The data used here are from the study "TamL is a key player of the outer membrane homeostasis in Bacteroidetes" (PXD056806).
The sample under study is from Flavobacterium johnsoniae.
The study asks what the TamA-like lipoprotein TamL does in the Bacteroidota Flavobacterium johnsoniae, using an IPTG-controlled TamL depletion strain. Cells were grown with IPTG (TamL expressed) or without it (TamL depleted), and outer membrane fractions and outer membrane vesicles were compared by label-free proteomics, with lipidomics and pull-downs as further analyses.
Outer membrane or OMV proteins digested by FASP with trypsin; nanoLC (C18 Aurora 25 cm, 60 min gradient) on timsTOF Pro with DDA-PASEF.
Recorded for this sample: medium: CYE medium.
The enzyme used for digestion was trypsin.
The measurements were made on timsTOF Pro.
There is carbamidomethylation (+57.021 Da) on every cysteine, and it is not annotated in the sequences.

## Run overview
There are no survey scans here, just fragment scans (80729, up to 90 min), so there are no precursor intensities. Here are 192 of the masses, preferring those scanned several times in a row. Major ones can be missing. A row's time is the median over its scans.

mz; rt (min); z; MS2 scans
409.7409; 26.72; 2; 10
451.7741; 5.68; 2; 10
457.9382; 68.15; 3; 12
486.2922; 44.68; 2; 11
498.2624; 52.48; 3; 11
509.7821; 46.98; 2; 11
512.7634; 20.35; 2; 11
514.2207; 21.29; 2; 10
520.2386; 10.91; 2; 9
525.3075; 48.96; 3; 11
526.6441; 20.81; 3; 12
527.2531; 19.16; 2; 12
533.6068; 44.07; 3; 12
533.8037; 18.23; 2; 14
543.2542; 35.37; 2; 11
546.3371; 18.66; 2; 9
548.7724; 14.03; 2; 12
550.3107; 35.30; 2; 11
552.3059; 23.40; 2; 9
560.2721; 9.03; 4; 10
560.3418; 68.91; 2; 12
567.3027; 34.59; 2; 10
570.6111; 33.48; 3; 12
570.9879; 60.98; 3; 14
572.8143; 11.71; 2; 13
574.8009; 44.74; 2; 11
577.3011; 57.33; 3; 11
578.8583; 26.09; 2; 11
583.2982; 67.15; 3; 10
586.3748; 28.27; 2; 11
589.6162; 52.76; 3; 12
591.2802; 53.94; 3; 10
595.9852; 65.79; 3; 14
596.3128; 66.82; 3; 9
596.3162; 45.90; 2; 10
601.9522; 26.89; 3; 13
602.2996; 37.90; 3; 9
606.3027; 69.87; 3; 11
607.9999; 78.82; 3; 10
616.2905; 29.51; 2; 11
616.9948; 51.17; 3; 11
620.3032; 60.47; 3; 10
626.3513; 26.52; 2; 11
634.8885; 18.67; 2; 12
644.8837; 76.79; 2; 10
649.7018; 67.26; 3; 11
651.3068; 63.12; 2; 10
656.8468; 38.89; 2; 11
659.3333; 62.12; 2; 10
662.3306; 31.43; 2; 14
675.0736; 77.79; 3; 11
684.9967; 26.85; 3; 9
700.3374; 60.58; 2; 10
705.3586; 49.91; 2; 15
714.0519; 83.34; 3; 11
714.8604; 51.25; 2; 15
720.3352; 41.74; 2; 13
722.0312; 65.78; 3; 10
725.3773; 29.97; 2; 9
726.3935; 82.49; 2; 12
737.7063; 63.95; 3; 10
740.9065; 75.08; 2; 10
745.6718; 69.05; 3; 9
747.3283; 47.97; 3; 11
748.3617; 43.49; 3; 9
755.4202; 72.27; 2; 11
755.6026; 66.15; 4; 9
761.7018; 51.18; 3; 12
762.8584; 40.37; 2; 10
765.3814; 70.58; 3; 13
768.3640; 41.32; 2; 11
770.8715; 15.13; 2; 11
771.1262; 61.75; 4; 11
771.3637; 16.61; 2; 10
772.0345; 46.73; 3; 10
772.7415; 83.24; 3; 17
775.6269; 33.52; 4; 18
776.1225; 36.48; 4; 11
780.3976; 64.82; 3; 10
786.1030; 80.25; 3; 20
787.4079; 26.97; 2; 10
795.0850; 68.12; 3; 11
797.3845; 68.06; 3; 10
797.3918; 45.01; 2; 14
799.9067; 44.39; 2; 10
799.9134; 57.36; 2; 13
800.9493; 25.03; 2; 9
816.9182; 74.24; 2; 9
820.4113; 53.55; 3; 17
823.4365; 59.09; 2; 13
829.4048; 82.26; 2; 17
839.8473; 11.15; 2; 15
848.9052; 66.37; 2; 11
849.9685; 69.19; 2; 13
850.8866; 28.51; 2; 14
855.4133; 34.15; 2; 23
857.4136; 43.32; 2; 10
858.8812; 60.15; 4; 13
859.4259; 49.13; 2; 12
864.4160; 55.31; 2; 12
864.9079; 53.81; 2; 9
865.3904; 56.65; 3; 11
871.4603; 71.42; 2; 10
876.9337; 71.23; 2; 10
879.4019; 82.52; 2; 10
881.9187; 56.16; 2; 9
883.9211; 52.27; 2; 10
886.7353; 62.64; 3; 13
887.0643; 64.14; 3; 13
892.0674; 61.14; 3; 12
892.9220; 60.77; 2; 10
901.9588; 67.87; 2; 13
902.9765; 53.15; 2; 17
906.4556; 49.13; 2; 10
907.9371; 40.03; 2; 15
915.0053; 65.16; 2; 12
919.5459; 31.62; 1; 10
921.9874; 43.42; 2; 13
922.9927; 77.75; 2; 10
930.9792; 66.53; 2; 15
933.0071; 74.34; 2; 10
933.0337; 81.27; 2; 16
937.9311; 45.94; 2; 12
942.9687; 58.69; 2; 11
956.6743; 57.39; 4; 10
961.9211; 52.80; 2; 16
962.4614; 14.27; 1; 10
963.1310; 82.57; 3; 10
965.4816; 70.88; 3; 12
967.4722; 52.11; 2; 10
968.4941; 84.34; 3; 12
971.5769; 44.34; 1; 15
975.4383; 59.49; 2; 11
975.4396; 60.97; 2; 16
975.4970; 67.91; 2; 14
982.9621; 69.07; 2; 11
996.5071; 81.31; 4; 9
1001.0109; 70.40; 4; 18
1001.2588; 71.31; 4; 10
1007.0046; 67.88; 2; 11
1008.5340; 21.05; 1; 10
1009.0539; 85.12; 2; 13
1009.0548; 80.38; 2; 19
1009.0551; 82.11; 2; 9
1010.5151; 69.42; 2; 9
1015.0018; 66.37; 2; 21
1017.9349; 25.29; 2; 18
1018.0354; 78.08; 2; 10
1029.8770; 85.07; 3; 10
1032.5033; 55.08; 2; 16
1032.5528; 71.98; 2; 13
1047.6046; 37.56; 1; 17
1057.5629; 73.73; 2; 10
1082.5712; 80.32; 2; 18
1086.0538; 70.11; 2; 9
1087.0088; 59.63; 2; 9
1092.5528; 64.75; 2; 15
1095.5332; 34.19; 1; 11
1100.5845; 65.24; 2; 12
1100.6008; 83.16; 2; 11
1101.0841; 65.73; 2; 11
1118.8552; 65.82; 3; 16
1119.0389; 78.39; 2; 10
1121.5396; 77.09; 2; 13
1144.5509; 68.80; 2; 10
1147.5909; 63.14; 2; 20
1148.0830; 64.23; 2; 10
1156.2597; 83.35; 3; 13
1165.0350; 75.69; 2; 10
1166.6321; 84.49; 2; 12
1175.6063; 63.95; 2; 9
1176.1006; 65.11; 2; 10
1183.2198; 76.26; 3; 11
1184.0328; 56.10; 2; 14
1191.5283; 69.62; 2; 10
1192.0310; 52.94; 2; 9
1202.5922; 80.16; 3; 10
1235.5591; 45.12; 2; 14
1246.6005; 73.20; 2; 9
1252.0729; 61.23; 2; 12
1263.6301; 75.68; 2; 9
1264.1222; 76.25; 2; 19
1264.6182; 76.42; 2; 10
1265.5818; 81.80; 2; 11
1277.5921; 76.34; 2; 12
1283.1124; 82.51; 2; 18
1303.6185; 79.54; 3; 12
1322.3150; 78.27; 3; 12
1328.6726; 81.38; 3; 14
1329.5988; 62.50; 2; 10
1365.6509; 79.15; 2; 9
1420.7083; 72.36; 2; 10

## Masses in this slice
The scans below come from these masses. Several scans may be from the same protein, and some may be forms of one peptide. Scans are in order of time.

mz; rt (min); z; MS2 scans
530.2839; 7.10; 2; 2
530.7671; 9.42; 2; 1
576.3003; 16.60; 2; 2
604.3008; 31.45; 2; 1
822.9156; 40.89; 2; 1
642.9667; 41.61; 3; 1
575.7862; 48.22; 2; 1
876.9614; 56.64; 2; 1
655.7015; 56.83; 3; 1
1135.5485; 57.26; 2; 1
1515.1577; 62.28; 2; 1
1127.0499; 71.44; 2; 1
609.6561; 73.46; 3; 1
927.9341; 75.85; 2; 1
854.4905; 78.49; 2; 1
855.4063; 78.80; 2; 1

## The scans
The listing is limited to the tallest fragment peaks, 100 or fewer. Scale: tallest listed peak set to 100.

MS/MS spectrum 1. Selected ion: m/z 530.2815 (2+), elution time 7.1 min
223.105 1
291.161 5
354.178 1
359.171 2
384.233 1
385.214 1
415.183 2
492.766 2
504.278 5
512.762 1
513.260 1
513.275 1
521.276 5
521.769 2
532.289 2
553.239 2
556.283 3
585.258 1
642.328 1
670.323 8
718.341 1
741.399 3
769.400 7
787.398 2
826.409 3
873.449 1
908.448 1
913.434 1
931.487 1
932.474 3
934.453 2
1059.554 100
Explained peaks: 291.161 (y3); 504.278 (y5); 556.283 (b5); 670.323 (b6); 769.400 (b7); 826.409 (b8); 913.434 (b9); 492.766 (y9-18^2); 642.328 (a6); 741.399 (a7); 521.276 (precursor-18^2); 521.769 (precursor-17^2); 1059.554 (precursor); 384.233 (NRL internal); 385.214 (RLD internal)
Matches:
* GNRLDNVGSK 99%

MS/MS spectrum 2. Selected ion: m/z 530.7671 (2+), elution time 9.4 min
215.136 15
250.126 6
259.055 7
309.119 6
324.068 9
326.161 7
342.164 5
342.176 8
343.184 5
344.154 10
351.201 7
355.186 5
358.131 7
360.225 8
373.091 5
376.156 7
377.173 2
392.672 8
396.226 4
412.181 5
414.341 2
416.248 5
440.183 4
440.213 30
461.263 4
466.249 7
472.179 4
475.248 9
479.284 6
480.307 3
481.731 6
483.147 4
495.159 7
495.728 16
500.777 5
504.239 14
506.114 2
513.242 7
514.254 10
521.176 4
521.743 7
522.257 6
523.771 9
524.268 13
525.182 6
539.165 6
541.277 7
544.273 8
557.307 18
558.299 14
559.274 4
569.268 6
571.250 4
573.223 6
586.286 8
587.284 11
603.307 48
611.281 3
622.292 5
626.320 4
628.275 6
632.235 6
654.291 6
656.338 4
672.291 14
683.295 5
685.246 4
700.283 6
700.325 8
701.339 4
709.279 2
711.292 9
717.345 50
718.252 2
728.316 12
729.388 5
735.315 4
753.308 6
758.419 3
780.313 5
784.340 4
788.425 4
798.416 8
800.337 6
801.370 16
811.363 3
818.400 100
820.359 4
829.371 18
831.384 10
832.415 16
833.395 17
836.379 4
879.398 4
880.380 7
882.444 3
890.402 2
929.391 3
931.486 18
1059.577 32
Explained peaks: 360.225 (y3); 475.248 (y4); 603.307 (y5); 717.345 (y6); 818.400 (y7); 931.486 (y8); 466.249 (y8^2); 586.286 (b5); 700.325 (y6-17); 801.370 (y7-17); 440.213 (b4-18); 683.295 (b6-18); 215.136 (a2); 522.257 (precursor-17^2); 344.154 (TNQ internal); 472.179 (NQDN internal)
Matches:
* ELTNQDNVK 99%

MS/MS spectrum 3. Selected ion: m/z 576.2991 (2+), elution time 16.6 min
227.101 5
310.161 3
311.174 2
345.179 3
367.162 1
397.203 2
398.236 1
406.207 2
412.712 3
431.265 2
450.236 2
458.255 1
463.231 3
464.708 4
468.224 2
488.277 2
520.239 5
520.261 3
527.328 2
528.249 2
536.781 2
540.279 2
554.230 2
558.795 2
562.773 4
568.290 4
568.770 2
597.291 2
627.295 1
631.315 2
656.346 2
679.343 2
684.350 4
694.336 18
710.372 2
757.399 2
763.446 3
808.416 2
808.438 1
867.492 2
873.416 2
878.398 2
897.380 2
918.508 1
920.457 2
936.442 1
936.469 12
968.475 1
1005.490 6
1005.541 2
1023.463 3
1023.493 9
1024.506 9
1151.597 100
Explained peaks: 397.203 (y3); 597.291 (y5); 694.336 (y6); 936.469 (y8); 1023.493 (y9); 345.179 (b3); 458.255 (b4); 684.350 (b6); 1005.490 (b9); 450.236 (y4-18); 412.712 (b8-18^2)
Matches:
* KSELPEASYK 99%

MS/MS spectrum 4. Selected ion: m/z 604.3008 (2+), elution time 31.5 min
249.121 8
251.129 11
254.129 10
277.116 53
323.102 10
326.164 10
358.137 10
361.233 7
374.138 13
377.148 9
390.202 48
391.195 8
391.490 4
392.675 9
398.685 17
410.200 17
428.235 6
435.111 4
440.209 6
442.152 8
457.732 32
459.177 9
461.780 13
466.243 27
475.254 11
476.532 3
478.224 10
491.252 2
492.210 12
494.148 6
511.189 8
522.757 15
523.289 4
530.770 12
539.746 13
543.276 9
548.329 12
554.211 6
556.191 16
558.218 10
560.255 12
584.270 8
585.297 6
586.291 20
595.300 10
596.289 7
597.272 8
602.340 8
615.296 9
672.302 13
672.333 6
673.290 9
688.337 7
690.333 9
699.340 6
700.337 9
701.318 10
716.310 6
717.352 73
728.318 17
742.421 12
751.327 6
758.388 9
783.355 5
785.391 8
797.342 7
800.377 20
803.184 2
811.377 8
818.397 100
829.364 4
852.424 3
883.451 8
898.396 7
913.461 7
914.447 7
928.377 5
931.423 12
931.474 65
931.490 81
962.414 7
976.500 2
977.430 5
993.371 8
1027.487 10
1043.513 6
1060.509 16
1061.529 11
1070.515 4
Compared with scan 2, the neutral mass is about 147.07 Da heavier. Recurring here: that scan's y4, y6, y7, y8 and y8^2.
Explained peaks: 475.254 (y4); 717.352 (y6); 818.397 (y7); 931.490 (y8); 466.243 (y8^2); 1060.509 (y9); 530.770 (y9^2); 277.116 (b2); 390.202 (b3); 491.252 (b4); 962.414 (b8); 585.297 (y5-18); 586.291 (y5-17); 699.340 (y6-18); 700.337 (y6-17); 800.377 (y7-18); 913.461 (y8-18); 914.447 (y8-17); 457.732 (y8-17^2); 1043.513 (y9-17); 249.121 (a2); 595.300 (precursor-18^2); 358.137 (NQD internal)
Matches:
* FELTNQDNVK 99%

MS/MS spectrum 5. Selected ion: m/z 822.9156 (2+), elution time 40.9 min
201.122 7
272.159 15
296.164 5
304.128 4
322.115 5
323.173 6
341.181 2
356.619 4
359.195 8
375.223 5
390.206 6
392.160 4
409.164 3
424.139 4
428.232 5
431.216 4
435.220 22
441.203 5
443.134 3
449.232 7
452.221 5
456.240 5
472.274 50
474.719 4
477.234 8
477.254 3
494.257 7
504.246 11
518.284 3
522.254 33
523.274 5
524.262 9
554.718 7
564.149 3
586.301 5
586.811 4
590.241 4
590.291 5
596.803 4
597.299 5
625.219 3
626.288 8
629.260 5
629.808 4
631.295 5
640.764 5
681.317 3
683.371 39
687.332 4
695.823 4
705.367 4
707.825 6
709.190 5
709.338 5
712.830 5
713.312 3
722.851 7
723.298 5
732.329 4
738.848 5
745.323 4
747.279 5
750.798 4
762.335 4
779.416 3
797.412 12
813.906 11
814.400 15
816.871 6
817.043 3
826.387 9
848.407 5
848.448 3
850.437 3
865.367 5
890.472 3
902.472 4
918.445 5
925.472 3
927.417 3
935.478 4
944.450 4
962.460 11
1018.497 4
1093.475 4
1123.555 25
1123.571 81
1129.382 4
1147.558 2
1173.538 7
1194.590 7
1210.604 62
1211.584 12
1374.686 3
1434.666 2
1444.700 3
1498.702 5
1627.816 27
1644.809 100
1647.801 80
Explained peaks: 375.223 (y3); 472.274 (y4); 683.371 (y6); 797.412 (y7); 925.472 (y8); 1123.571 (y10); 1210.604 (y11); 687.332 (y12^2); 1444.700 (y13); 722.851 (y13^2); 201.122 (b2); 272.159 (b3); 435.220 (b4); 522.254 (b5); 848.407 (b8); 962.460 (b9); 1173.538 (b11); 1498.702 (b14); 390.206 (y7-18^2); 596.803 (y11-18^2); 597.299 (y11-17^2); 504.246 (b5-18); 944.450 (b9-18); 494.257 (a5); 813.906 (precursor-18^2); 814.400 (precursor-17^2); 1644.809 (precursor)
Matches:
* SLAYSPTQNPNPDLK 99%

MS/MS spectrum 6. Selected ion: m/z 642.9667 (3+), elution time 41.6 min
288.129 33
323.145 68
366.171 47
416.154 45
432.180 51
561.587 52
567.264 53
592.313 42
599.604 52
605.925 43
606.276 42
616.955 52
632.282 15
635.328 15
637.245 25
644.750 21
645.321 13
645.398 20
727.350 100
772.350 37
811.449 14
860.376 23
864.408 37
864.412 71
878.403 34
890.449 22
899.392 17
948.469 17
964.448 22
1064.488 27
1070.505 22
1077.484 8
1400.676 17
Explained peaks: 727.350 (y6); 864.412 (y7); 366.171 (b3); 878.403 (b7); 567.264 (y11-17^2); 772.350 (y14-18^2); 323.145 (GGAH internal); 416.154 (DHY internal)
Matches:
* IDHYTFTGGAHGYQGFR 70%
* LDHYTFTGGAHGYQGFR 15%

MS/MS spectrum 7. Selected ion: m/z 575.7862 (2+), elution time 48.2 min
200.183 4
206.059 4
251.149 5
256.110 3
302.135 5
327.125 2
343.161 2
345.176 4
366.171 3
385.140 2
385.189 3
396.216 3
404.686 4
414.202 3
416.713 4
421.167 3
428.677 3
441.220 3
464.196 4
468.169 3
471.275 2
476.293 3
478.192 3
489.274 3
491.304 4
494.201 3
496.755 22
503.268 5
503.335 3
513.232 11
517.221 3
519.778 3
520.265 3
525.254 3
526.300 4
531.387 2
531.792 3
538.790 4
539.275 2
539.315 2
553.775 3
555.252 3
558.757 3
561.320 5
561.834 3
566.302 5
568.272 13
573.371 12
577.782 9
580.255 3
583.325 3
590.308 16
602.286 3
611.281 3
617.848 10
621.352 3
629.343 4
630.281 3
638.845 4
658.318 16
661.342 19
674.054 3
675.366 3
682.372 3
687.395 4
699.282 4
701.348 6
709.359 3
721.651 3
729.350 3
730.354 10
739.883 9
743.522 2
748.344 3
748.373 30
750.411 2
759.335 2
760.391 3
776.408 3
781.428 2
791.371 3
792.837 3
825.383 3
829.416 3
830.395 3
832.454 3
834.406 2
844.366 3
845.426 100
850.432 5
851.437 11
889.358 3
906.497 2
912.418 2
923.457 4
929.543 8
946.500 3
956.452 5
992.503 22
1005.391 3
Explained peaks: 503.268 (y4); 590.308 (y5); 661.342 (y6); 748.373 (y7); 845.426 (y8); 992.503 (y9); 496.755 (y9^2); 730.354 (y7-18); 366.171 (y7-17^2); 385.189 (b4-18); 630.281 (b7-18); 343.161 (PSAS internal)
Matches:
* GTFPSASAAWR 99%

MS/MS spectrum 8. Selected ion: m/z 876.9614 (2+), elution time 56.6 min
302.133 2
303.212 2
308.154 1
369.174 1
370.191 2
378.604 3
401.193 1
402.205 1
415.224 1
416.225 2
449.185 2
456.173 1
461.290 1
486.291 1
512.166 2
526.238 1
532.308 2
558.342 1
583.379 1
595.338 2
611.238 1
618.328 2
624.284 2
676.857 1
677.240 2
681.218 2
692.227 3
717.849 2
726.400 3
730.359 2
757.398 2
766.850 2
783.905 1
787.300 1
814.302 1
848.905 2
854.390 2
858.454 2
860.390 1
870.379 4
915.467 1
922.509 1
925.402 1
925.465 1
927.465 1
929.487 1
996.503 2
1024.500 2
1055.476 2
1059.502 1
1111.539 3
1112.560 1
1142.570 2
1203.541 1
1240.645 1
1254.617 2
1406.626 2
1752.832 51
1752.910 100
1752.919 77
Explained peaks: 925.465 (y9); 996.503 (y10); 1111.539 (y11); 676.857 (y13^2); 783.905 (y15^2); 302.133 (b3); 757.398 (b7); 915.467 (b9)
Matches:
* SVDVLKDASATAIYGSR 90%

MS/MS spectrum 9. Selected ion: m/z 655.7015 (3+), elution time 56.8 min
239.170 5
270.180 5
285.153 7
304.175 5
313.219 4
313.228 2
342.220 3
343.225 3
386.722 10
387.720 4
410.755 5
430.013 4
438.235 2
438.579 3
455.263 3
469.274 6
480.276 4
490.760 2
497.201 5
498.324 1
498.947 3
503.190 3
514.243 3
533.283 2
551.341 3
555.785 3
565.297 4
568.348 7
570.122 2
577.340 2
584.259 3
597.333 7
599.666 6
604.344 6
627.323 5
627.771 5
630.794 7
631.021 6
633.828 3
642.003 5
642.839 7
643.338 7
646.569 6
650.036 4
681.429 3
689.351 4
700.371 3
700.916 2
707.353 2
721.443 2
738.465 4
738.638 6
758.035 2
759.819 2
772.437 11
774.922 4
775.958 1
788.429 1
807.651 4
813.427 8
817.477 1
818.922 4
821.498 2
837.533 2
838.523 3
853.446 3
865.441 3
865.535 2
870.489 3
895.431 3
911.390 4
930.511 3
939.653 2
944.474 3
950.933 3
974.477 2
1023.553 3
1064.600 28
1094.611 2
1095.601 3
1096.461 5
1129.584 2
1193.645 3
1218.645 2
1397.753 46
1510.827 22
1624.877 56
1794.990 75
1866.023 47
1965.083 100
Explained peaks: 604.344 (y6); 772.437 (y8); 386.722 (y8^2); 944.474 (y10); 642.839 (y13^2); 1397.753 (y14); 1510.827 (y15); 1624.877 (y16); 1794.990 (y18); 1866.023 (y19); 455.263 (b5); 568.348 (b6); 681.429 (b7); 837.533 (b8); 597.333 (b12^2); 555.785 (y12-18^2); 633.828 (y13-18^2); 438.235 (b5-17); 410.755 (b8-17^2); 650.036 (precursor-17^3); 1965.083 (precursor); 643.338 (y13^2 iso1)
Matches:
* VAGLNIIRPSGDPAAGSTIR 99%

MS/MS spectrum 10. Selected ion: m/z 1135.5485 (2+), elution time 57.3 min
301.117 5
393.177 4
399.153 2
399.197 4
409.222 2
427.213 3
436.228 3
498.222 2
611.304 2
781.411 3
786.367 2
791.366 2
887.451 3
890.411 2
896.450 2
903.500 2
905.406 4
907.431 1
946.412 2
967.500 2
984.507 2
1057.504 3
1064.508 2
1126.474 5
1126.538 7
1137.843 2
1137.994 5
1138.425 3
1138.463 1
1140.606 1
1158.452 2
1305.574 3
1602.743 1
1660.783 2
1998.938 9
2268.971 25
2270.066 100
Explained peaks: 393.177 (y3); 791.366 (y7); 905.406 (y8); 1602.743 (y15); 1998.938 (y19); 1057.504 (y20^2); 498.222 (b5); 611.304 (b6); 781.411 (b8); 1126.538 (precursor-18^2); 2270.066 (precursor)
Matches:
* GVDPEIGLNAQDGVNQNGVMDK 90%

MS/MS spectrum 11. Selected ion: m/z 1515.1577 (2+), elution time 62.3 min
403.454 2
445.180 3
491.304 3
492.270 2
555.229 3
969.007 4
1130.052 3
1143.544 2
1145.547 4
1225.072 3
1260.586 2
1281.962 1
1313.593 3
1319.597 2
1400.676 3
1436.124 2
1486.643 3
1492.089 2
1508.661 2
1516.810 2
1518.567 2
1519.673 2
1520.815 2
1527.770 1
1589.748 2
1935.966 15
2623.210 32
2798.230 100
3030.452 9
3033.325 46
Explained peaks: no assignments
Matches: not identified

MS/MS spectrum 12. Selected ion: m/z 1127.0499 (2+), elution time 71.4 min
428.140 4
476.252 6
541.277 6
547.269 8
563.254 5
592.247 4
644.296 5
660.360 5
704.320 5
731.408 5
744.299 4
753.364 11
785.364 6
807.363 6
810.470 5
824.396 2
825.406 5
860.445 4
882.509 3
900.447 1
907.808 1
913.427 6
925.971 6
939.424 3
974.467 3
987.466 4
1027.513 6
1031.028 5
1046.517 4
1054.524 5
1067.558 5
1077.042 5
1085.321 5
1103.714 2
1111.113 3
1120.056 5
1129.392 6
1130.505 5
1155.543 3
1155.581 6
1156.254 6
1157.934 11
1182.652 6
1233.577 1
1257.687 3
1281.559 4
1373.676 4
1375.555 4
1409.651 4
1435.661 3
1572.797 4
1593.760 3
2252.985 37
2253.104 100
Explained peaks: 547.269 (y5); 660.360 (y6); 731.408 (y7); 974.467 (y9); 1257.687 (y12); 753.364 (b6); 824.396 (b7); 1593.760 (b15); 1027.513 (y10-18); 807.363 (b7-17); 2253.104 (precursor)
Matches:
* IQYYNAAGDIVAENALVDADK 90%

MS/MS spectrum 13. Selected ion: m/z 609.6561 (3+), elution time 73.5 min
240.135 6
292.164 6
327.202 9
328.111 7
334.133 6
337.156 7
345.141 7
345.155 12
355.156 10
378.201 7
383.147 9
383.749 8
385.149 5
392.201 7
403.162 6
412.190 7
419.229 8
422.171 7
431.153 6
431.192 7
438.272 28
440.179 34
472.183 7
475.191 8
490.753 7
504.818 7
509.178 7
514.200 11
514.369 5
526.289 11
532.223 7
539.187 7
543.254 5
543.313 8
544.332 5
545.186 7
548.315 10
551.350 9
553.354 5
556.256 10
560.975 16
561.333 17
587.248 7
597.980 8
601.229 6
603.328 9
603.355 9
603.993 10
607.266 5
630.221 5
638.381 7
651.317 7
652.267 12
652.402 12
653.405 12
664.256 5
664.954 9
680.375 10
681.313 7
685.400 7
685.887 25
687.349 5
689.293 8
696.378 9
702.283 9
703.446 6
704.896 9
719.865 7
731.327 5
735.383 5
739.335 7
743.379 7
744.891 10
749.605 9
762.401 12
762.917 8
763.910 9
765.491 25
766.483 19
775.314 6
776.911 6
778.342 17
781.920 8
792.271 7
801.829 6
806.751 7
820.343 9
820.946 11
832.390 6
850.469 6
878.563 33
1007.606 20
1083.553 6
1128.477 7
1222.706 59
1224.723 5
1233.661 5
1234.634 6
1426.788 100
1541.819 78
Explained peaks: 438.272 (y3); 551.350 (y4); 652.402 (y5); 765.491 (y6); 878.563 (y7); 1007.606 (y8); 561.333 (y9^2); 1222.706 (y10); 685.400 (y11^2); 1426.788 (y12); 1541.819 (y13); 820.946 (y14^2); 820.343 (b8); 704.896 (y12-18^2); 762.401 (y13-18^2); 440.179 (b5-18); 587.248 (b6-18); 292.164 (YK internal); 345.141 (TNE internal); 378.201 (TLY internal)
Matches:
* EGVDGFTNEIITLYKK 99%

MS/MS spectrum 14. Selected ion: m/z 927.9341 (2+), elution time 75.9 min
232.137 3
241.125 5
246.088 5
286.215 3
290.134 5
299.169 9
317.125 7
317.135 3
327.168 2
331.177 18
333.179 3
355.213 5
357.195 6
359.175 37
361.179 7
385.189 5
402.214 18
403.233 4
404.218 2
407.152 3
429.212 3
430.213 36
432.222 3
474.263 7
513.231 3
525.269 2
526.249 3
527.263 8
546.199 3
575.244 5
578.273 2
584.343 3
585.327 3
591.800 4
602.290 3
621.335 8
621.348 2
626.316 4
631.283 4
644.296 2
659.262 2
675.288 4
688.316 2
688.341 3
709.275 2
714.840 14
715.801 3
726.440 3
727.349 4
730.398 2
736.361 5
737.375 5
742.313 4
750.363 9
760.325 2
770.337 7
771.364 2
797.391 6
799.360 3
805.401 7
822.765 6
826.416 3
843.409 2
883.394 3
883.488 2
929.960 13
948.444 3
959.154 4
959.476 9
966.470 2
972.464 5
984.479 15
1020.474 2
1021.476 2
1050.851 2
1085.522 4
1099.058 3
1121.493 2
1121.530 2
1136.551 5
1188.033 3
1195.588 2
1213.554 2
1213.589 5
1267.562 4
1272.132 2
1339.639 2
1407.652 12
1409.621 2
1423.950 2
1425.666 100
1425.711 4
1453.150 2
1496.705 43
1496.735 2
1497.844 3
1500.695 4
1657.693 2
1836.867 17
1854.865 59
Explained peaks: 232.137 (y2); 361.179 (y3); 474.263 (y4); 621.335 (y5); 736.361 (y6); 984.479 (y8); 1085.522 (y9); 1213.589 (y10); 1425.666 (y12); 1496.705 (y13); 805.401 (y14^2); 246.088 (b3); 359.175 (b4); 430.213 (b5); 527.263 (b6); 770.337 (b8); 972.464 (b10); 966.470 (y8-18); 1195.588 (y10-18); 1407.652 (y12-18); 331.177 (a4); 402.214 (a5); 1854.865 (precursor)
Matches:
* GGMIAPDQTTFDFLEGR 99%

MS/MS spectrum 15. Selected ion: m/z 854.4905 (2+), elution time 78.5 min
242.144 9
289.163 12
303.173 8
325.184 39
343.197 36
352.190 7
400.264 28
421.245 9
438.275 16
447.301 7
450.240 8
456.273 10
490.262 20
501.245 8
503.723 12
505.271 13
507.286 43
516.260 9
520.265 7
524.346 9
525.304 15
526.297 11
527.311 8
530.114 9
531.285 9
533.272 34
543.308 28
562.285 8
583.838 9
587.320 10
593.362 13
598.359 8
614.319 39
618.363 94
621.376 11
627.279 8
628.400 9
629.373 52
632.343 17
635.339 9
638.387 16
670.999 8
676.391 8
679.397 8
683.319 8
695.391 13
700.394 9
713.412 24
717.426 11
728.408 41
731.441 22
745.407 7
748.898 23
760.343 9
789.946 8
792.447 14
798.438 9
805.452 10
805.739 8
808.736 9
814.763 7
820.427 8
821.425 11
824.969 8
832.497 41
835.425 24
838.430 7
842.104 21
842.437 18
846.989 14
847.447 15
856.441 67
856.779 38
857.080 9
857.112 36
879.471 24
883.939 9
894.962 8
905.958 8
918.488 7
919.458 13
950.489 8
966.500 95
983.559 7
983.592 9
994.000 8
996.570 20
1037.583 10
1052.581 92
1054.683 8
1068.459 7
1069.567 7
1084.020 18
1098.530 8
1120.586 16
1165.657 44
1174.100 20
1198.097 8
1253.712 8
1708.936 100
Explained peaks: 618.363 (y5); 731.441 (y6); 832.497 (y7); 1052.581 (y9); 1165.657 (y10); 343.197 (b3); 456.273 (b4); 543.308 (b5); 713.412 (b7); 325.184 (b3-18); 438.275 (b4-18); 525.304 (b5-18); 526.297 (b5-17); 638.387 (b6-18)
Matches:
* LQTLSIGYTLPLNFK 99%

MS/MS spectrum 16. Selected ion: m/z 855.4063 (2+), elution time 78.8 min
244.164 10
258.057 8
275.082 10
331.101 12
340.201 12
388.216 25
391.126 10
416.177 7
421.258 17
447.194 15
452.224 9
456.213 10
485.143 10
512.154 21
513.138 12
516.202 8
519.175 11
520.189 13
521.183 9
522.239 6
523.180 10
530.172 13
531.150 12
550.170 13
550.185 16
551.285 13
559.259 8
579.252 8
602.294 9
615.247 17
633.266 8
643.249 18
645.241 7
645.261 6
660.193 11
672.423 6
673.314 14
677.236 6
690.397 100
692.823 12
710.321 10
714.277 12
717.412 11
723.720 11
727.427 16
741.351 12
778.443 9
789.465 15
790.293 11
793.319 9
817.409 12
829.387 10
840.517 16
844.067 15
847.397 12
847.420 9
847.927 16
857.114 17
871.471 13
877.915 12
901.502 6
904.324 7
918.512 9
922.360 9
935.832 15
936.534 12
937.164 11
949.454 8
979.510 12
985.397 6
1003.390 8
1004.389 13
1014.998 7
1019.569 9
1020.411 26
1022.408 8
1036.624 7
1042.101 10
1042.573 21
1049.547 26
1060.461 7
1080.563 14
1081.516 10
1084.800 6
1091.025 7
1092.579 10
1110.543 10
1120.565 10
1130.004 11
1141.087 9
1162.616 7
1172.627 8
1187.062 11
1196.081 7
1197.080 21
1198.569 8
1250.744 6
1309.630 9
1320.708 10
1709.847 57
Explained peaks: 690.397 (y5); 789.465 (y6); 918.512 (y7); 1049.547 (y8); 1162.616 (y9); 1320.708 (y11); 275.082 (b2); 1020.411 (b9); 258.057 (b2-17); 530.172 (b5-18); 531.150 (b5-17); 643.249 (b6-18); 904.324 (b8-17); 1003.390 (b9-17)
Matches:
* CNDGTIMEVPFWIK 99%

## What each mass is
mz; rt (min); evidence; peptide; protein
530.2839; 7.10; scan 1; GNRLDNVGSK; Electron transport protein SCO1/SenC (A5FJC0)
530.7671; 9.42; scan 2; ELTNQDNVK; Electron transport protein SCO1/SenC (A5FJC0)
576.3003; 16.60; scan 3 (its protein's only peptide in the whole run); KSELPEASYK; RagB/SusD family nutrient uptake outer membrane protein (A0A1J7BMT5) (rests on one peptide)
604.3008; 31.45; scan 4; FELTNQDNVK; Electron transport protein SCO1/SenC (A5FJC0)
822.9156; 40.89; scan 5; SLAYSPTQNPNPDLK; Iron complex outermembrane recepter protein (A0A1M5QLZ0)
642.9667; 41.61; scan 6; IDHYTFTGGAHGYQGFR (I or L uncertain); DUF3298/DUF4163 domain-containing protein (A0A1M5S322)
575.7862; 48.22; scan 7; GTFPSASAAWR; Iron complex outermembrane recepter protein (A0A1M5QLZ0)
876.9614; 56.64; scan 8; SVDVLKDASATAIYGSR; Iron complex outermembrane recepter protein (A0A1M5QLZ0)
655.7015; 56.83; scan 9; VAGLNIIRPSGDPAAGSTIR; Iron complex outermembrane recepter protein (A0A1M5QLZ0)
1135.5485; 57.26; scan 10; GVDPEIGLNAQDGVNQNGVMDK; Iron complex outermembrane recepter protein (A0A1M5QLZ0)
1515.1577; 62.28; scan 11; unknown; -
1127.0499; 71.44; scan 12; IQYYNAAGDIVAENALVDADK; Iron complex outermembrane recepter protein (A0A1M5QLZ0)
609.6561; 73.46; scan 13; EGVDGFTNEIITLYKK; Thioredoxin-like (A0A1M5W811)
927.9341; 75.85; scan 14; GGMIAPDQTTFDFLEGR; leuC
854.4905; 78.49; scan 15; LQTLSIGYTLPLNFK; Iron complex outermembrane recepter protein (A0A1M5QLZ0)
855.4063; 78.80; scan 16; CNDGTIMEVPFWIK; Uncharacterized protein (A5FDI8)

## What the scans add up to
- Scans 1, 2 and 4: 3 peptides of Electron transport protein SCO1/SenC (Fjoh_1663, A5FJC0). These scans cover residues 37-46 and 62-71 of its 228 residues.
- Scans 5, 7, 8, 9, 10, 12 and 15: 7 peptides of Iron complex outermembrane recepter protein (SAMN05444388_10784, A0A1M5QLZ0). These scans cover residues 162-181, 216-232, 589-599, 656-670, 815-835, 919-933 and 954-975 of its 1005 residues.